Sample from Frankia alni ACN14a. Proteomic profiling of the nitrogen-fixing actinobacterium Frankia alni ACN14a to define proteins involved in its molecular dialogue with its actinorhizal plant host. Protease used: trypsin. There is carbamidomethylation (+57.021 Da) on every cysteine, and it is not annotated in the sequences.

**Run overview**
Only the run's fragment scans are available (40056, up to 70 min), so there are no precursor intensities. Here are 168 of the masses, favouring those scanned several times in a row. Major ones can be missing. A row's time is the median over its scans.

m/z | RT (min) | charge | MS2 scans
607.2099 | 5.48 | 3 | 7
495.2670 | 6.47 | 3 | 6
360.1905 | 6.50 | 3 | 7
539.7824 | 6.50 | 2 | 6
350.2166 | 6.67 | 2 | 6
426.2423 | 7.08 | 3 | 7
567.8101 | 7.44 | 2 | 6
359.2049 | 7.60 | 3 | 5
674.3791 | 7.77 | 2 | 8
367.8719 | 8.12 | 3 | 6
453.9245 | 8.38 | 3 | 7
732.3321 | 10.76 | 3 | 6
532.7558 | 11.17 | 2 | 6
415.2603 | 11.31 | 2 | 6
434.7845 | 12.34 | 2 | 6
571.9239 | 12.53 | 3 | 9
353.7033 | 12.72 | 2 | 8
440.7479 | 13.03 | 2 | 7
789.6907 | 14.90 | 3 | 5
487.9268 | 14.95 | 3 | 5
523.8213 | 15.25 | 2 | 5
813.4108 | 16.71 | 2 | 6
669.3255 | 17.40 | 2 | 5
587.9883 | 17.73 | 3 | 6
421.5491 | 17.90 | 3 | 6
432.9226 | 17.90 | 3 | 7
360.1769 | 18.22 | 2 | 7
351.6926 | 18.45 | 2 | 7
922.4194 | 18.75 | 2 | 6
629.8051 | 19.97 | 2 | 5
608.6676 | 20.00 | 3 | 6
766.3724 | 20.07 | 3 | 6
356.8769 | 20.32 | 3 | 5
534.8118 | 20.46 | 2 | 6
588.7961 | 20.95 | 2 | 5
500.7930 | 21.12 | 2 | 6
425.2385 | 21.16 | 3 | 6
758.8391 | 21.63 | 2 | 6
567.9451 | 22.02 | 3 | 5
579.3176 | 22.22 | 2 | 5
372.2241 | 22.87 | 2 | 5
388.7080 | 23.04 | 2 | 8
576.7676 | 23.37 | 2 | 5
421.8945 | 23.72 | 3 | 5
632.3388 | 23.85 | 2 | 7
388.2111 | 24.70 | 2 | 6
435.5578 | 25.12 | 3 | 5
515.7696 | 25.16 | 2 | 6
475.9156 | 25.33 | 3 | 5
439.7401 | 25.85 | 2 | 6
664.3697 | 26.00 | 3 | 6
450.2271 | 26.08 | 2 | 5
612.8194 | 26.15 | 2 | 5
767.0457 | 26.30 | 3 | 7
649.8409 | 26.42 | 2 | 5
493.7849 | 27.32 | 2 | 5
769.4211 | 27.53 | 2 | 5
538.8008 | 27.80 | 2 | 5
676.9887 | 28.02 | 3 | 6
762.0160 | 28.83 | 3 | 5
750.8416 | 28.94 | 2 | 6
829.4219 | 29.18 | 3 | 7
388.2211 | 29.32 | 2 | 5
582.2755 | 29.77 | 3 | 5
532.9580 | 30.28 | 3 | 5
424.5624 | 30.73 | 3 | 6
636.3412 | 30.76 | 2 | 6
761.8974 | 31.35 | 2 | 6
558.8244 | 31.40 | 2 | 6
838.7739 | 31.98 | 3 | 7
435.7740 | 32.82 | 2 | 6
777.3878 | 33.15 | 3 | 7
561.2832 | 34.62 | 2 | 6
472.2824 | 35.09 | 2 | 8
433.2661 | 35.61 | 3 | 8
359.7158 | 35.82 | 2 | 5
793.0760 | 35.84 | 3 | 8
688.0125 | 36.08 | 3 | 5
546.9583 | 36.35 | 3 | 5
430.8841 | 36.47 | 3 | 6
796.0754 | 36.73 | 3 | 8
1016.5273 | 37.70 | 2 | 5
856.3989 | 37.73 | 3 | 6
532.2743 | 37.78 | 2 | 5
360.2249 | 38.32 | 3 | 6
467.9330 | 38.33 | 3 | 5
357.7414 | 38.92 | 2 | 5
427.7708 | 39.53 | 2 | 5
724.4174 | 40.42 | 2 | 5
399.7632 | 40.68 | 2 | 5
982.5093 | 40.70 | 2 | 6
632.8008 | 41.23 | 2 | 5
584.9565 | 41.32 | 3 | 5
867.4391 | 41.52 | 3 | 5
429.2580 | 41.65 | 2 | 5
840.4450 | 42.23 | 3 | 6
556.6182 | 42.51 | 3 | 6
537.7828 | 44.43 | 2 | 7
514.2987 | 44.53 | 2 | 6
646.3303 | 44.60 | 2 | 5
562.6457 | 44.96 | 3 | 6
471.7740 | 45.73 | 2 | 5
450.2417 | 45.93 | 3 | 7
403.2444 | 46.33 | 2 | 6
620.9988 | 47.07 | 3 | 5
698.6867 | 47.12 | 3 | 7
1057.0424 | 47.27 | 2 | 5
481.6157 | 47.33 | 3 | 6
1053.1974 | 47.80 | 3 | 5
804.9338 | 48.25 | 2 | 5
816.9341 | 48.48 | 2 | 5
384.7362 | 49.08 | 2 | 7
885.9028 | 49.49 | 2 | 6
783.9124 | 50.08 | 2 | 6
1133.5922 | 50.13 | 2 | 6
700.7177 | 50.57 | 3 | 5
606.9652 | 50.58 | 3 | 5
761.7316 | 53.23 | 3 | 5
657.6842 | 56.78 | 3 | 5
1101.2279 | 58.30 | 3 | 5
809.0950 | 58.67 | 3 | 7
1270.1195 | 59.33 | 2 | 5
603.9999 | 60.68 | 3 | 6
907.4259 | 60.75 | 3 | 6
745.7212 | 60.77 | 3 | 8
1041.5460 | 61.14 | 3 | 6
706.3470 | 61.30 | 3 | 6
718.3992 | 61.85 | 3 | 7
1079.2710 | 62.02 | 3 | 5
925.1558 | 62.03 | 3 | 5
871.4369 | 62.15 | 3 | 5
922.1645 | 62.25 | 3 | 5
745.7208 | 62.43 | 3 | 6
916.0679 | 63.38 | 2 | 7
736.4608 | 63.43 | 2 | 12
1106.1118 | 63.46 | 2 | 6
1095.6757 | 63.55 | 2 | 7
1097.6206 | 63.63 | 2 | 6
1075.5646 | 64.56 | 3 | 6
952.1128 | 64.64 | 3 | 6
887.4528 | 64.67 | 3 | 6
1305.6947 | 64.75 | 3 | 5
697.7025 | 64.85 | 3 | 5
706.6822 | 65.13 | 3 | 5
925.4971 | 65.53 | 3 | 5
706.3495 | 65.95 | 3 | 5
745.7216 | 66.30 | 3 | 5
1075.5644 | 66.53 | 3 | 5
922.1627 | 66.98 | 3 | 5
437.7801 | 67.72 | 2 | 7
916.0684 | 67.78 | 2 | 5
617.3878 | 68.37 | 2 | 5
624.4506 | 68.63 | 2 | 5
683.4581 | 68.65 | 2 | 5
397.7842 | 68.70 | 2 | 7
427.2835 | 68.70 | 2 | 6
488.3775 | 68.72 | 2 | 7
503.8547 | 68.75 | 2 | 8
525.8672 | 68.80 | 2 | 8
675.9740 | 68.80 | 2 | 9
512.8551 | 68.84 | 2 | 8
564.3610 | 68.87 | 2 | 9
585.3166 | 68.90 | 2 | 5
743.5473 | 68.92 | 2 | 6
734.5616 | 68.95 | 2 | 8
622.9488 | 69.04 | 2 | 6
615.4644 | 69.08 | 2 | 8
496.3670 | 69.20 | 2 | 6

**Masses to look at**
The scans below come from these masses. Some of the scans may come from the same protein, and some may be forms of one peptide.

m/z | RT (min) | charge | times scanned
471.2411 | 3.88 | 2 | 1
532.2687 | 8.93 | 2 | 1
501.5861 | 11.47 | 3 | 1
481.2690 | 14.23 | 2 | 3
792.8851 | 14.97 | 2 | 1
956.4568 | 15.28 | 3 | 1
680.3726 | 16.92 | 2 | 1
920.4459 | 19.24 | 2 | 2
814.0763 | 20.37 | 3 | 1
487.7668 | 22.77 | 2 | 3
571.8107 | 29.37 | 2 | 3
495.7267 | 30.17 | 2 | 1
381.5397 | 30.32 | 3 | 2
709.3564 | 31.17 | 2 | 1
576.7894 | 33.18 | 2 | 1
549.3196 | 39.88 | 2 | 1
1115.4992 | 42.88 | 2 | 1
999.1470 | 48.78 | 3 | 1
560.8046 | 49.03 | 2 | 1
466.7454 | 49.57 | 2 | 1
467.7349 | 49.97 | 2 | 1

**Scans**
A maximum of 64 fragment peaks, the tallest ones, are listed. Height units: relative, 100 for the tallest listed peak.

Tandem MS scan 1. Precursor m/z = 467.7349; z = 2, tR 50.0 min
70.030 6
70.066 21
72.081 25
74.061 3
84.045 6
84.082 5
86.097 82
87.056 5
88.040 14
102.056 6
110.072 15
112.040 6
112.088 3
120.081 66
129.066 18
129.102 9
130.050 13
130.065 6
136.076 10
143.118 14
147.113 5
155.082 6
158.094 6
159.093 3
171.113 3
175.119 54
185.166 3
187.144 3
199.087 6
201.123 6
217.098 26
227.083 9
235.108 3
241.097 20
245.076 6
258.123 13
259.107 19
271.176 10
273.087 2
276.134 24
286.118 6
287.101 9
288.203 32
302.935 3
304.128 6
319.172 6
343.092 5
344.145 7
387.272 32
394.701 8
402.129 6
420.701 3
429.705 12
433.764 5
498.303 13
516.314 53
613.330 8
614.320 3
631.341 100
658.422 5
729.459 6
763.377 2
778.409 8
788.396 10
Peptide call: unknown

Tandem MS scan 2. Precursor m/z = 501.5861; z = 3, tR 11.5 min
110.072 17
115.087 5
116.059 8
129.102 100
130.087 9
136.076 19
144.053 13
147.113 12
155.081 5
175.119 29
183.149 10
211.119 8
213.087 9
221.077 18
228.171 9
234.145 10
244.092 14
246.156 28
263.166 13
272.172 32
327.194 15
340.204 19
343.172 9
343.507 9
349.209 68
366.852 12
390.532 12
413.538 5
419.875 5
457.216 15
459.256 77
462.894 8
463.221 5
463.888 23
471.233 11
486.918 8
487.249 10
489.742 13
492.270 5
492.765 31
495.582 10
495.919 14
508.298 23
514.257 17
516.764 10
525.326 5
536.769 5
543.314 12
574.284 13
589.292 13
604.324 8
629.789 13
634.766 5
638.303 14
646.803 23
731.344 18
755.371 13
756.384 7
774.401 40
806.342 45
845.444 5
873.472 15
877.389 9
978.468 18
Peptide call: ARQDGYDATPRPR
Probability correct: 99%
Protein: Transport protein of outer membrane lipoproteins (ABC superfamily, atp_bind) (Partial match) (FRAAL2864, Q0RLU6)
Fragment assignments: 136.076: immonium Y | 175.119: y1 | 211.119: b2-NH3 | 263.166: y4 2+ | 272.172: y2 | 340.204: y6-H2O 2+ | 349.209: y6 2+ | 457.216: internal RQDG | 471.233: b4 | 495.582: prec-H2O 3+ | 495.919: prec-H2O 3+ 13C | 508.298: y4-NH3 | 516.764: y9 2+ | 525.326: y4 | 574.284: y10 2+ | 629.789: y11-NH3 2+ | 638.303: y11 2+ | 806.342: b7
Likely interfering peptide: KVTVDPGASK, charge 2, m/z 501.29; its peaks: 147.113: y1 | 228.171: b2 | 234.145: y2 | 459.256: y5 | 543.314: b5 | 774.401: y8 | 873.472: y9

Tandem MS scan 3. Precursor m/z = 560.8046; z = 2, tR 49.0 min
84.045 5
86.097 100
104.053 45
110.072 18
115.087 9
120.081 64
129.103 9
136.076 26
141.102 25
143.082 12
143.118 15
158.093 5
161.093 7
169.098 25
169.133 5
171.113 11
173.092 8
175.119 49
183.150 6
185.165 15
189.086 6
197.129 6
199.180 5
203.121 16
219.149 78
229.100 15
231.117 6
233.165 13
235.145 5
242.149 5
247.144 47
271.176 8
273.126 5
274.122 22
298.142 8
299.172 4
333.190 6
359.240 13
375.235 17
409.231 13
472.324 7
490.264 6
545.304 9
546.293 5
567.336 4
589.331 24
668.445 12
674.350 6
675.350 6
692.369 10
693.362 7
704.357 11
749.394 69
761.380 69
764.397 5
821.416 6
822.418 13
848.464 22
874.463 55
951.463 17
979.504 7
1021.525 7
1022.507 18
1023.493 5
Peptide call: VFIGDVDLSR
Probability correct: 99%
Protein: Transport protein of outer membrane lipoproteins (ABC superfamily, atp_bind) (Partial match) (FRAAL2864, Q0RLU6)
Fragment assignments: 86.097: immonium L/I | 120.081: immonium F | 143.118: internal IG-CO | 158.093: y1-NH3 | 171.113: internal IG | 175.119: y1 | 219.149: a2 | 247.144: b2 | 375.235: y3 | 490.264: y4 | 589.331: y5 | 704.357: y6 | 761.380: y7 | 874.463: y8 | 1021.525: y9
Likely interfering peptide: AAMVGFADALR, charge 2, m/z 561.29; its peaks: 143.082: b2 | 274.122: b3 | 359.240: y3 | 545.304: y5 | 692.369: y6 | 749.394: y7 | 848.464: y8 | 979.504: y9

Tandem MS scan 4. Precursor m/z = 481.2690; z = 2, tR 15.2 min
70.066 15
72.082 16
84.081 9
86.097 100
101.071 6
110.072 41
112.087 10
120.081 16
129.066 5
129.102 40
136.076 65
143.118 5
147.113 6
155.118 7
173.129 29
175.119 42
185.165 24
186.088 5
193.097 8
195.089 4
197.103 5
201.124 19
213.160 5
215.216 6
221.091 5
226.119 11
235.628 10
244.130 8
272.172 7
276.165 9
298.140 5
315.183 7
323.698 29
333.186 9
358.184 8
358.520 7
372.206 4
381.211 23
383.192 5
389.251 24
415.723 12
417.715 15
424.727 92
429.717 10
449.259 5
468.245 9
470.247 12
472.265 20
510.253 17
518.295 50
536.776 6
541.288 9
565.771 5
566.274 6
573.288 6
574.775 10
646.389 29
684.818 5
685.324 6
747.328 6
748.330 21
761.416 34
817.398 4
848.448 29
Peptide call: LSDKELTR
Probability correct: 99%
Protein: Transport protein of outer membrane lipoproteins (ABC superfamily, atp_bind) (Partial match) (FRAAL2864, Q0RLU6)
Fragment assignments: 84.081: immonium K-NH3 | 86.097: immonium L/I | 112.087: immonium R-NH3 | 173.129: a2 | 175.119: y1 | 201.124: b2 | 244.130: internal DK | 276.165: y2 | 298.140: b3-H2O | 315.183: y5-NH3 2+ | 323.698: y5 2+ | 372.206: y6-H2O 2+ | 381.211: y6 2+ | 389.251: y3 | 415.723: y7-H2O 2+ | 424.727: y7 2+ | 472.265: prec-H2O 2+ | 518.295: y4 | 573.288: b5 | 646.389: y5 | 761.416: y6 | 848.448: y7

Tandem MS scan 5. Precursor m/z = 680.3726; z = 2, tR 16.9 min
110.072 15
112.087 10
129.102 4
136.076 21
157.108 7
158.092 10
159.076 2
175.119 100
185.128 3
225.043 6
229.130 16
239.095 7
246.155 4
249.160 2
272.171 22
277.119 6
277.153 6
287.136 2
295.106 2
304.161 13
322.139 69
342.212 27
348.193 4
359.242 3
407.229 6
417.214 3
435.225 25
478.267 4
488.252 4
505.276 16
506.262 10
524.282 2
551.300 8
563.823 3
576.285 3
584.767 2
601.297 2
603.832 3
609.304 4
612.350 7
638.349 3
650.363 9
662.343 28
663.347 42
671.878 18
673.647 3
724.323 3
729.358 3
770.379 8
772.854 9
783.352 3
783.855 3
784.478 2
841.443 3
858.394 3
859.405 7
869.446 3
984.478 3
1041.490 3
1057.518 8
Peptide call: unassigned

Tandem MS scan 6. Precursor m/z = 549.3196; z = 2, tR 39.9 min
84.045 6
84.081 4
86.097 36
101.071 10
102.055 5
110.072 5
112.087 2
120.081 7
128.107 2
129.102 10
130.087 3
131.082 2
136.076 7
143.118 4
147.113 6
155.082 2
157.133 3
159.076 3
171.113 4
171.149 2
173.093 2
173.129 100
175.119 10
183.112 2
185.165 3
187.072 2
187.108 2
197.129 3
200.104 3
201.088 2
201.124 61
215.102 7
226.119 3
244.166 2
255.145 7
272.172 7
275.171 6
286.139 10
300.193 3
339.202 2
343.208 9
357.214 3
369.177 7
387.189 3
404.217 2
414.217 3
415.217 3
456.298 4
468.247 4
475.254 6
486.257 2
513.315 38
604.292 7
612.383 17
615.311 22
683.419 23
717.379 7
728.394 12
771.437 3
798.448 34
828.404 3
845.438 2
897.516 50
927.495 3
Peptide call: TVVDAVGLAPR
Probability correct: 99%
Protein: Transport protein of outer membrane lipoproteins (ABC superfamily, atp_bind) (Partial match) (FRAAL2864, Q0RLU6)
Fragment assignments: 86.097: immonium L/I | 112.087: immonium R-NH3 | 143.118: internal AV-CO | 159.076: internal DA-CO | 171.113: internal AV | 173.129: a2 | 175.119: y1 | 183.112: b2-H2O | 187.072: internal DA | 187.108: internal VD-CO | 201.124: b2 | 215.102: internal VD | 255.145: y2-NH3 | 272.172: y2 | 286.139: internal VDA | 300.193: b3 | 339.202: internal GLAP | 343.208: y3 | 415.217: b4 | 456.298: y4 | 468.247: b5-H2O | 486.257: b5 | 513.315: y5 | 612.383: y6 | 683.419: y7 | 798.448: y8 | 897.516: y9
Likely interfering peptide: RLETDLAQLEAEGAK, charge 3, m/z 548.62; its peaks: 147.113: y1 | 275.171: y3 | 404.217: y4 | 475.254: y5 | 604.292: y6 | 615.311: b5 | 717.379: y7 | 728.394: b6 | 845.438: y8 | 927.495: b8

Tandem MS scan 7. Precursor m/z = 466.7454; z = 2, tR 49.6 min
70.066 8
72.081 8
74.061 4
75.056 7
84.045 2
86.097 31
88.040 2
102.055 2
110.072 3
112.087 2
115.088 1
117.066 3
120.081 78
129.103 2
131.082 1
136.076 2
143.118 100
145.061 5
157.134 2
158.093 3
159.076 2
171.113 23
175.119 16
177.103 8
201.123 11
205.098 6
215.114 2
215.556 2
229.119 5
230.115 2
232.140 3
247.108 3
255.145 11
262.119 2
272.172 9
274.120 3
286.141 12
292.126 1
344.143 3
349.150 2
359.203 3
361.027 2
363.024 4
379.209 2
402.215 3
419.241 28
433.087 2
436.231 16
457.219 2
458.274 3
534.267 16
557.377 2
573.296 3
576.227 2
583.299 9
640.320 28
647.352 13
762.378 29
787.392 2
Peptide call: GIDLDFPR
Probability correct: 99%
Protein: Transport protein of outer membrane lipoproteins (ABC superfamily, atp_bind) (Partial match) (FRAAL2864, Q0RLU6)
Fragment assignments: 70.066: immonium P | 86.097: immonium L/I | 88.040: immonium D | 112.087: immonium R-NH3 | 120.081: immonium F | 143.118: a2 | 158.093: y1-NH3 | 171.113: b2 | 175.119: y1 | 201.123: internal ID-CO | 229.119: internal ID | 255.145: y2-NH3 | 272.172: y2 | 286.141: b3 | 344.143: internal DLD | 402.215: y3-NH3 | 419.241: y3 | 534.267: y4 | 647.352: y5 | 762.378: y6

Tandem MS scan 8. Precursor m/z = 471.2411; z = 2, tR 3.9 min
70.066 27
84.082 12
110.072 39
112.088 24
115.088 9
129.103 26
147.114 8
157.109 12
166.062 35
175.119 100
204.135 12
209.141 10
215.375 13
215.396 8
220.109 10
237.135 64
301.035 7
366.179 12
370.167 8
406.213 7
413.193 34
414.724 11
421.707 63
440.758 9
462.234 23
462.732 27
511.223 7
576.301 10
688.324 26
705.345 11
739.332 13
Peptide call: VHEGGMRR
Probability correct: 98%
Protein: PemK-like protein (FRAAL0833, Q0RSG1)
Fragment assignments: 110.072: immonium H | 112.088: immonium R-NH3 | 157.109: y1-H2O | 175.119: y1 | 209.141: a2 | 237.135: b2 | 366.179: b3 | 413.193: y7-NH3 2+ | 421.707: y7 2+ | 462.234: prec-H2O 2+ | 462.732: prec-NH3 2+ | 576.301: y5 | 688.324: y6-NH3 | 705.345: y6

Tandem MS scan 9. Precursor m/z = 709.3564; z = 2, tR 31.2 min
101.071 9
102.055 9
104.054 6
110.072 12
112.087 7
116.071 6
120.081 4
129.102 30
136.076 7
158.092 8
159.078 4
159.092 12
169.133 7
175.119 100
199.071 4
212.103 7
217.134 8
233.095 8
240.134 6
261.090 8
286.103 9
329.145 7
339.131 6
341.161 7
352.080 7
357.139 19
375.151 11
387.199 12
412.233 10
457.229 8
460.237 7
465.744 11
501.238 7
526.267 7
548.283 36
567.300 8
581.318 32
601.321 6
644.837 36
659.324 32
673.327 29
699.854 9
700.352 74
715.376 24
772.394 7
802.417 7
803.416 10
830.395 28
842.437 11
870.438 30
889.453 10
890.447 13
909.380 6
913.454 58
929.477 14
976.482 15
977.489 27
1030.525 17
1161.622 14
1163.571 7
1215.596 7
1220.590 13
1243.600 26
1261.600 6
Peptide call: ESSALPREPFER
Probability correct: 99%
Protein: PemK-like protein (FRAAL0833, Q0RSG1)
Fragment assignments: 102.055: a1 | 112.087: immonium R-NH3 | 120.081: immonium F | 158.092: y1-NH3 | 159.078: internal SA | 175.119: y1 | 199.071: b2-H2O | 286.103: b3-H2O | 357.139: b4-H2O | 375.151: b4 | 457.229: y7-NH3 2+ | 465.744: y7 2+ | 548.283: y4 | 601.321: y10 2+ | 644.837: y11 2+ | 700.352: prec-H2O 2+ | 842.437: a8 | 870.438: b8 | 913.454: y7-NH3 | 1215.596: a11 | 1243.600: b11
Likely interfering peptide: MEQTVDTLNPDR, charge 2, m/z 709.83; its peaks: 261.090: b2 | 387.199: y3 | 715.376: y6 | 929.477: y8 | 1030.525: y9

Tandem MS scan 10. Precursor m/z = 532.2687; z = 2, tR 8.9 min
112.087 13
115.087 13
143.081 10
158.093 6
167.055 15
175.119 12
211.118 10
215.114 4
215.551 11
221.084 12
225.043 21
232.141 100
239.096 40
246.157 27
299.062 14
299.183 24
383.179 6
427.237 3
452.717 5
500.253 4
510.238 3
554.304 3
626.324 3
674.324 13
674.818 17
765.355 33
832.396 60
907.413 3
Peptide call: AARPASYDGR
Probability correct: 99%
Protein: Transport protein of outer membrane lipoproteins (ABC superfamily, atp_bind) (Partial match) (FRAAL2864, Q0RLU6)
Fragment assignments: 112.087: immonium R-NH3 | 115.087: a2 | 143.081: b2 | 158.093: y1-NH3 | 175.119: y1 | 215.114: y2-NH3 | 232.141: y2 | 299.183: b3 | 383.179: y7 2+ | 452.717: y8-NH3 2+ | 554.304: b6 | 765.355: y7 | 832.396: b8

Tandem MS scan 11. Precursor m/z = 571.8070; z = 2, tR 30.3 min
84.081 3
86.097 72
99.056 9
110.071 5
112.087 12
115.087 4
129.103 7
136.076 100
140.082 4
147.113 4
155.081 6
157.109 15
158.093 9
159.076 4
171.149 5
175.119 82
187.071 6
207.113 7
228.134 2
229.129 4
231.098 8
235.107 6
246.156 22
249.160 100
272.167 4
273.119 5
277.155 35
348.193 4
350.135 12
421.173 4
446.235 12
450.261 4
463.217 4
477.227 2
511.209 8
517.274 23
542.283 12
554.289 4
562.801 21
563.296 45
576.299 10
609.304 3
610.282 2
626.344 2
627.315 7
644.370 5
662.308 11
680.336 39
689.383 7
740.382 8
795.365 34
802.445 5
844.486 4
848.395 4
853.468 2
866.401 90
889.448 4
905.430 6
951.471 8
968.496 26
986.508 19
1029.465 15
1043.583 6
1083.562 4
Peptide call: RPSWVNLDR
Probability correct: 99%
Protein: PemK-like protein (FRAAL0833, Q0RSG1)
Fragment assignments: 86.097: immonium L/I | 112.087: immonium R-NH3 | 157.109: y1-H2O | 158.093: y1-NH3 | 175.119: y1 | 273.119: y2-NH3 | 517.274: y4 | 562.801: prec-H2O 2+ | 563.296: prec-NH3 2+ | 626.344: b5 | 740.382: b6 | 853.468: b7 | 889.448: y7 | 951.471: b8-NH3 | 968.496: b8 | 986.508: y8
Likely interfering peptide: LYADYAAEAR, charge 2, m/z 571.78; its peaks: 246.156: y2 | 277.155: b2 | 348.193: b3 | 446.235: y4 | 463.217: b4 | 680.336: y6 | 795.365: y7 | 866.401: y8 | 1029.465: y9

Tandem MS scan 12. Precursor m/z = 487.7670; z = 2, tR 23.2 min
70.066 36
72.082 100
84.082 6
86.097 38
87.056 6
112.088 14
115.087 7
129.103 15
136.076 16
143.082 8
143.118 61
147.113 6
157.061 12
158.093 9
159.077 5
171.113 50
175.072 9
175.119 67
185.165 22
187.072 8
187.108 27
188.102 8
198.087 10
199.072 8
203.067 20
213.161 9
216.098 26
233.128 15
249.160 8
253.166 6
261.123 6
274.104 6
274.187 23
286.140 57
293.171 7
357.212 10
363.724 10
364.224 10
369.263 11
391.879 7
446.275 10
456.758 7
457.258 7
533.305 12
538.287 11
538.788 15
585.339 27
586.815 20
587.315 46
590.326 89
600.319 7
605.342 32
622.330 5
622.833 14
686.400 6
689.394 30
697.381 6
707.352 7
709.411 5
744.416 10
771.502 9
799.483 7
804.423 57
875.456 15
Peptide call: VADVGSSIAR
Probability correct: 99%
Protein: Precorrin-6A synthase [deacetylating] (FRAAL2802, Q0RM06)
Fragment assignments: 72.082: immonium V | 86.097: immonium L/I | 112.088: immonium R-NH3 | 143.118: a2 | 157.061: internal SS-H2O | 158.093: y1-NH3 | 159.077: internal AD-CO | 171.113: b2 | 175.072: internal SS | 175.119: y1 | 187.072: internal AD | 286.140: b3 | 446.275: y4 | 533.305: y5 | 590.326: y6 | 689.394: y7 | 804.423: y8 | 875.456: y9

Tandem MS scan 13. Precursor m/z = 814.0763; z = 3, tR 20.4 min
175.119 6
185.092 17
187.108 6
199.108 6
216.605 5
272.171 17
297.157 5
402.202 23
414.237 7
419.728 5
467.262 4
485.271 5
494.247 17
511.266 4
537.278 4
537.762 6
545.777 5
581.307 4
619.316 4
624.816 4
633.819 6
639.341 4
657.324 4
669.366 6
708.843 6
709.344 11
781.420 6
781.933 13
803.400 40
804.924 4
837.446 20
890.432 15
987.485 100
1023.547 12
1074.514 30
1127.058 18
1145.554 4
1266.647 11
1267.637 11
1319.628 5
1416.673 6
Peptide call: SVPTSKAPSPAPSSASPSPSSSGAAAR at M+1
Probability correct: 90%
Protein: PemK-like protein (FRAAL0833, Q0RSG1)
Fragment assignments: 175.119: y1 | 185.092: internal PS | 187.108: b2 | 199.108: internal PT | 402.202: y9 2+ | 414.237: internal PTSK | 485.271: internal PTSKA | 494.247: y11 2+ | 537.762: y12 2+ | 619.316: y7 | 708.843: y16 2+ | 709.344: y16 2+ 13C | 803.400: y9 | 837.446: b9-H2O | 890.432: y10 | 987.485: y11 | 1023.547: b11 | 1074.514: y12 | 1127.058: y25 2+ | 1145.554: y13 | 1319.628: y15 | 1416.673: y16

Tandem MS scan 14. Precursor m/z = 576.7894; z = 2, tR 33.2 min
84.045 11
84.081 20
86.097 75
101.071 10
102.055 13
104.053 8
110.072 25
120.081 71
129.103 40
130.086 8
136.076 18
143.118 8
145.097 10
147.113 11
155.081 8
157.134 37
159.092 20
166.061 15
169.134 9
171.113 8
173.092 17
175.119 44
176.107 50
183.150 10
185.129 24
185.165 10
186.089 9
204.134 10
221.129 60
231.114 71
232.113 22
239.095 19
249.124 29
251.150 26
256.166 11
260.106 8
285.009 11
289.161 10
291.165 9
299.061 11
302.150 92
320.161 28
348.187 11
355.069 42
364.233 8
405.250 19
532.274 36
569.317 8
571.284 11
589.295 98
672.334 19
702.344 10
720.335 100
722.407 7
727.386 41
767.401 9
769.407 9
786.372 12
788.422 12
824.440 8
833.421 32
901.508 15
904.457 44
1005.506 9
Peptide call: FTAIMGPSGSGK
Probability correct: 99%
Protein: Transport protein of outer membrane lipoproteins (ABC superfamily, atp_bind) (Partial match) (FRAAL2864, Q0RLU6)
Fragment assignments: 84.081: immonium K-NH3 | 86.097: immonium L/I | 104.053: immonium M | 120.081: immonium F | 129.103: y1-H2O | 130.086: y1-NH3 | 145.097: internal TA-CO | 147.113: y1 | 155.081: internal GP | 157.134: internal AI-CO | 173.092: internal TA | 185.129: internal AI | 204.134: y2 | 221.129: a2 | 231.114: b2-H2O | 249.124: b2 | 291.165: y3 | 302.150: b3-H2O | 320.161: b3 | 348.187: y4 | 532.274: y6 | 571.284: y7-H2O | 589.295: y7 | 720.335: y8 | 833.421: y9 | 904.457: y10 | 1005.506: y11

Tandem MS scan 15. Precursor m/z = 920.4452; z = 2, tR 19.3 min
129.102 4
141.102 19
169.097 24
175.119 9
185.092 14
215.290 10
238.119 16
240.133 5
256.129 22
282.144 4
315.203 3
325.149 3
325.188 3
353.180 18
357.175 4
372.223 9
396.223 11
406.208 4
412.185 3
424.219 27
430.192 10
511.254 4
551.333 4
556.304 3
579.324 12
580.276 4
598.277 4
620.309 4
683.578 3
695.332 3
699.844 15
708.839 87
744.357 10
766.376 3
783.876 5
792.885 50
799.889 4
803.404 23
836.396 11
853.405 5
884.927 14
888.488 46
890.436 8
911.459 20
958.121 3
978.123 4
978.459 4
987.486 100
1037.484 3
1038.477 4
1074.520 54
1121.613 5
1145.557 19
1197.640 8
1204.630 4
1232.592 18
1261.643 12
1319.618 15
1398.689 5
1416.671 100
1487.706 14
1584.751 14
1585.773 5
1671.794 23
Peptide call: APSPAPSSASPSPSSSGAAAR
Probability correct: 99%
Protein: PemK-like protein (FRAAL0833, Q0RSG1)
Fragment assignments: 141.102: a2 | 169.097: b2 | 175.119: y1 | 185.092: internal PS | 238.119: b3-H2O | 256.129: b3 | 282.144: internal PSP | 325.188: a4 | 353.180: b4 | 396.223: a5 | 406.208: b5-H2O | 424.219: b5 | 430.192: internal PSSAS | 511.254: internal PAPSSA | 695.332: b8 | 708.839: y16 2+ | 744.357: y17 2+ | 766.376: b9 | 783.876: y18-H2O 2+ | 792.885: y18 2+ | 803.404: y9 | 836.396: y19 2+ | 853.405: b10 | 884.927: y20 2+ | 890.436: y10 | 987.486: y11 | 1037.484: b12 | 1074.520: y12 | 1145.557: y13 | 1232.592: y14 | 1319.618: y15 | 1416.671: y16 | 1487.706: y17 | 1584.751: y18 | 1671.794: y19

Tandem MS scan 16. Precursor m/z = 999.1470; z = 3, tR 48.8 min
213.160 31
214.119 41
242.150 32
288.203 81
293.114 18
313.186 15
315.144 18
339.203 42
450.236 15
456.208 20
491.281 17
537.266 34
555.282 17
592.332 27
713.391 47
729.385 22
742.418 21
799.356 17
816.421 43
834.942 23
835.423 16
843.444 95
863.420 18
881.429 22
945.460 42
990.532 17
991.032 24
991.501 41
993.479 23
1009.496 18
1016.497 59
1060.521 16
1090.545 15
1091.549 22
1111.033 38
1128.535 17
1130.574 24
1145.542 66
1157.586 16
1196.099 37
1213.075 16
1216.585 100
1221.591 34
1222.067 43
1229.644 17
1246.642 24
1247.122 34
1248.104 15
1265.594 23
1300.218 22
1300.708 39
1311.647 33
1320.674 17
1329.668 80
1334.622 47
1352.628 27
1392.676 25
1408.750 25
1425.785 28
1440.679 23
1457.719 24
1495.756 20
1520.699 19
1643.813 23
Peptide call: QPLQSPTEQVEDWQLAEAESHTSSGLK
Probability correct: 99%
Protein: RNA polymerase sigma factor (FRAAL6010, Q0RD39)
Fragment assignments: 242.150: internal LQ | 313.186: internal QLA | 315.144: internal WQ | 339.203: b3 | 450.236: b4-NH3 | 456.208: internal PTEQ | 491.281: y5 | 537.266: b5-NH3 | 592.332: y6 | 729.385: y7 | 816.421: y8 | 863.420: b8-H2O | 881.429: b8 | 945.460: y9 | 991.501: b9-H2O | 993.479: prec-NH3 3+ | 1009.496: b9 | 1016.497: y10 | 1090.545: b10-H2O | 1091.549: b10-NH3 | 1128.535: y11-NH3 | 1145.542: y11 | 1213.075: y22-NH3 2+ | 1216.585: y12 | 1221.591: y22 2+ | 1311.647: y13-H2O | 1329.668: y13 | 1334.622: b12-H2O | 1352.628: b12 | 1440.679: y14-NH3 | 1457.719: y14 | 1520.699: b13-H2O | 1643.813: y15

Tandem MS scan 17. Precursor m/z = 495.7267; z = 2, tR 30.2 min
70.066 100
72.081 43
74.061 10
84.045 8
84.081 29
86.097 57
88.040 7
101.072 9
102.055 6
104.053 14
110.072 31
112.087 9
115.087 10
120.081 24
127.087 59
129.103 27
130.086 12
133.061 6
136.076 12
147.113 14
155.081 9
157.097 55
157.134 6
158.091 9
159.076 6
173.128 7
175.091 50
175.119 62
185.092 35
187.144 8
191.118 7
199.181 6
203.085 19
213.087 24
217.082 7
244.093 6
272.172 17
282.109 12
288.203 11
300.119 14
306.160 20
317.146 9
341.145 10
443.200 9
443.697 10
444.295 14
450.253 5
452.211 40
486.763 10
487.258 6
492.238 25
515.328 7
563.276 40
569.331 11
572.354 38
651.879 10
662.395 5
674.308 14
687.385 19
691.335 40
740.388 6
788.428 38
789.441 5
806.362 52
Peptide call: SPDQAWMR
Probability correct: 99%
Protein: Transport protein of outer membrane lipoproteins (ABC superfamily, atp_bind) (Partial match) (FRAAL2864, Q0RLU6)
Fragment assignments: 70.066: immonium P | 84.045: immonium Q-NH3 | 88.040: immonium D | 101.072: immonium Q | 104.053: immonium M | 112.087: immonium R-NH3 | 157.097: a2 | 158.091: y1-NH3 | 175.119: y1 | 185.092: b2 | 213.087: internal PD | 244.093: internal DQ | 282.109: b3-H2O | 300.119: b3 | 306.160: y2 | 341.145: internal PDQ | 443.697: y7-NH3 2+ | 452.211: y7 2+ | 492.238: y3 | 563.276: y4 | 674.308: y5-NH3 | 691.335: y5 | 806.362: y6

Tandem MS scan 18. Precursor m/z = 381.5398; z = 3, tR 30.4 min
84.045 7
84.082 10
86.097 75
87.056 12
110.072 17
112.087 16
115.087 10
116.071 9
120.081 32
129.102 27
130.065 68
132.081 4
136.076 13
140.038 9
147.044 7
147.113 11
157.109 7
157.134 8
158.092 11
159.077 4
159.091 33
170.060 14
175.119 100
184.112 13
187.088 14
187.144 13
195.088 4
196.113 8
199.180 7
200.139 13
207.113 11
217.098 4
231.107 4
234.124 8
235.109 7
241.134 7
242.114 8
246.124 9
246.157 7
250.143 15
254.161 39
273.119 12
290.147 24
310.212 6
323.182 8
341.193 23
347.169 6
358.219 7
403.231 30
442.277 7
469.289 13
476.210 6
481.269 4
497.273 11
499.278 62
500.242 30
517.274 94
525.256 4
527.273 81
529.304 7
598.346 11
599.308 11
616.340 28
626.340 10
Same neutral mass as scan 11, in a different charge state and at about the same time. Shared peaks include that scan's b5, y1 and y4.
Peptide call: RPSWVNLDR
Probability correct: 99%
Protein: PemK-like protein (FRAAL0833, Q0RSG1)
Fragment assignments: 86.097: immonium L/I | 87.056: immonium N | 112.087: immonium R-NH3 | 157.109: y1-H2O | 158.092: y1-NH3 | 159.091: immonium W | 175.119: y1 | 254.161: b2 | 273.119: y2-NH3 | 290.147: y2 | 323.182: b3-H2O | 341.193: b3 | 403.231: y3 | 499.278: a4 | 500.242: y4-NH3 | 517.274: y4 | 527.273: b4 | 598.346: a5 | 616.340: y5 | 626.340: b5

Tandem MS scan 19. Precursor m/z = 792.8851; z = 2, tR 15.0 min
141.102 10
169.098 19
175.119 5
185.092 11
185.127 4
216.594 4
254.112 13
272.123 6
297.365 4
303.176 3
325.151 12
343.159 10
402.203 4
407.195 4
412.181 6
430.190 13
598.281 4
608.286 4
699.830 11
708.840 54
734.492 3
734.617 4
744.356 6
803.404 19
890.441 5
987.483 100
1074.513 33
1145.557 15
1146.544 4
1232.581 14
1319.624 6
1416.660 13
Compared with scan 15, this peptide measures about 255.12 Da lighter. Recurring here: that scan's y11, y12, y13, y14, y15, y16, y16 2+ and y17 2+. Moved by the same mass: scan 15's b5 to 169.098 (b2 here), b10 to 598.281 (b7 here).
Peptide call: PAPSSASPSPSSSGAAAR
Probability correct: 99%
Protein: PemK-like protein (FRAAL0833, Q0RSG1)
Fragment assignments: 141.102: a2 | 169.098: b2 | 175.119: y1 | 185.092: internal PS | 254.112: internal PSS-H2O | 272.123: internal PSS | 343.159: internal APSS | 402.203: y9 2+ | 430.190: internal PSSAS | 598.281: b7 | 608.286: y14-NH3 2+ | 699.830: y16-H2O 2+ | 708.840: y16 2+ | 744.356: y17 2+ | 803.404: y9 | 890.441: y10 | 987.483: y11 | 1074.513: y12 | 1145.557: y13 | 1232.581: y14 | 1319.624: y15 | 1416.660: y16

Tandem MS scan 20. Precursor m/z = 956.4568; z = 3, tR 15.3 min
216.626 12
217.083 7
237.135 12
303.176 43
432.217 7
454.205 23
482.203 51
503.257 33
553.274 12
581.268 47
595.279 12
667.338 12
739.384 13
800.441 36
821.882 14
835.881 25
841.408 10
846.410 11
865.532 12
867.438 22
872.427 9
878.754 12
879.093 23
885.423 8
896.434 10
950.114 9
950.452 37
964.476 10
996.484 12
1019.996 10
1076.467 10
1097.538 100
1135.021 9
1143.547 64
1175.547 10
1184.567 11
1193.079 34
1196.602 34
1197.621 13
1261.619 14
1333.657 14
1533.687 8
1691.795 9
Peptide call: no reliable match

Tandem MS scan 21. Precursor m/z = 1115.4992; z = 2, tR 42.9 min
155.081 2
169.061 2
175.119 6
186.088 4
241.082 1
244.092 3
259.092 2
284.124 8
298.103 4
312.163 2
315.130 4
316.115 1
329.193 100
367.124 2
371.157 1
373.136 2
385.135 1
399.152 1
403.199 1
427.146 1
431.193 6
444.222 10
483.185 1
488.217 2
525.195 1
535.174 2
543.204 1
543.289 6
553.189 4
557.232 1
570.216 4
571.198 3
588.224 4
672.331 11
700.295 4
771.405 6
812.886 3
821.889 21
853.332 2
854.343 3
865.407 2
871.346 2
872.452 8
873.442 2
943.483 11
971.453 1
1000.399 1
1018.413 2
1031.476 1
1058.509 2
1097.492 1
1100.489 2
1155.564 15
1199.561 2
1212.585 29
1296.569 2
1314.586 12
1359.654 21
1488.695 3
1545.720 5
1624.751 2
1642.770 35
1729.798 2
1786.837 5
Peptide call: ANEEGSPGEFGPDATVEVDPGR
Probability correct: 99%
Protein: PemK-like protein (FRAAL0833, Q0RSG1)
Fragment assignments: 155.081: internal PG | 169.061: b2-NH3 | 175.119: y1 | 186.088: b2 | 241.082: internal EE-H2O | 244.092: internal NE | 259.092: internal EE | 284.124: internal PGE | 298.103: b3-NH3 | 312.163: y3-NH3 | 315.130: b3 | 316.115: internal EEG | 329.193: y3 | 371.157: internal EGSP | 373.136: internal NEE | 427.146: b4-NH3 | 431.193: internal PGEF | 444.222: y4 | 483.185: b5-H2O | 488.217: internal PGEFG | 543.289: y5 | 570.216: b6-H2O | 571.198: b6-NH3 | 588.224: b6 | 672.331: y6 | 771.405: y7 | 812.886: y16-H2O 2+ | 821.889: y16 2+ | 853.332: b9-H2O | 865.407: y17 2+ | 871.346: b9 | 872.452: y8 | 943.483: y9 | 1000.399: b10-H2O | 1018.413: b10 | 1058.509: y10 | 1155.564: y11 | 1212.585: y12 | 1359.654: y13 | 1488.695: y14 | 1545.720: y15 | 1624.751: y16-H2O | 1642.770: y16 | 1729.798: y17 | 1786.837: y18

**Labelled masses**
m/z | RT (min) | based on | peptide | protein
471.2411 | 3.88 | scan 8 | VHEGGMRR | PemK-like protein (Q0RSG1)
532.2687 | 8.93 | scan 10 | AARPASYDGR | Transport protein of outer membrane lipoproteins (ABC superfamily, atp_bind) (Partial match) (Q0RLU6)
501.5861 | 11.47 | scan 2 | ARQDGYDATPRPR | Transport protein of outer membrane lipoproteins (ABC superfamily, atp_bind) (Partial match) (Q0RLU6)
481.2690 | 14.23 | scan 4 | LSDKELTR | Transport protein of outer membrane lipoproteins (ABC superfamily, atp_bind) (Partial match) (Q0RLU6)
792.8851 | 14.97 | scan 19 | PAPSSASPSPSSSGAAAR | PemK-like protein (Q0RSG1)
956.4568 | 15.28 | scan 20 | unknown | -
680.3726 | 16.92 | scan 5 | unknown | -
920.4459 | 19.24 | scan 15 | APSPAPSSASPSPSSSGAAAR | PemK-like protein (Q0RSG1)
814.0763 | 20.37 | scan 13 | SVPTSKAPSPAPSSASPSPSSSGAAAR at M+1 | PemK-like protein (Q0RSG1)
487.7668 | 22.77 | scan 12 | VADVGSSIAR | Precorrin-6A synthase [deacetylating] (Q0RM06)
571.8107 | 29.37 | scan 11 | RPSWVNLDR | PemK-like protein (Q0RSG1)
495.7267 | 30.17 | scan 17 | SPDQAWMR | Transport protein of outer membrane lipoproteins (ABC superfamily, atp_bind) (Partial match) (Q0RLU6)
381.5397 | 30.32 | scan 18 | RPSWVNLDR | PemK-like protein (Q0RSG1)
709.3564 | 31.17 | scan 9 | ESSALPREPFER | PemK-like protein (Q0RSG1)
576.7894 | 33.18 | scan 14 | FTAIMGPSGSGK | Transport protein of outer membrane lipoproteins (ABC superfamily, atp_bind) (Partial match) (Q0RLU6)
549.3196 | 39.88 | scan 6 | TVVDAVGLAPR | Transport protein of outer membrane lipoproteins (ABC superfamily, atp_bind) (Partial match) (Q0RLU6)
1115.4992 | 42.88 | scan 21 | ANEEGSPGEFGPDATVEVDPGR | PemK-like protein (Q0RSG1)
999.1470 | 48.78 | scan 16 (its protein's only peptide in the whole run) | QPLQSPTEQVEDWQLAEAESHTSSGLK | RNA polymerase sigma factor (Q0RD39) (rests on one peptide)
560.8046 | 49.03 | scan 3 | VFIGDVDLSR | Transport protein of outer membrane lipoproteins (ABC superfamily, atp_bind) (Partial match) (Q0RLU6)
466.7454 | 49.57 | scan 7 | GIDLDFPR | Transport protein of outer membrane lipoproteins (ABC superfamily, atp_bind) (Partial match) (Q0RLU6)
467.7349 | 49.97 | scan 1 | unknown | -

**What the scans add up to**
- Scans 2, 3, 4, 6, 7, 10, 14 and 17: 8 peptides of Transport protein of outer membrane lipoproteins (ABC superfamily, atp_bind) (Partial match) (FRAAL2864, Q0RLU6). These scans cover residues 36-43, 46-57, 75-92, 127-145, 307-319 and 345-354 of its 464 residues.
- Scans 8, 9, 11, 13, 15, 18, 19 and 21: 7 peptides of PemK-like protein (FRAAL0833, Q0RSG1). These scans cover residues 37-63, 76-97, 177-185 and 189-208 of its 220 residues.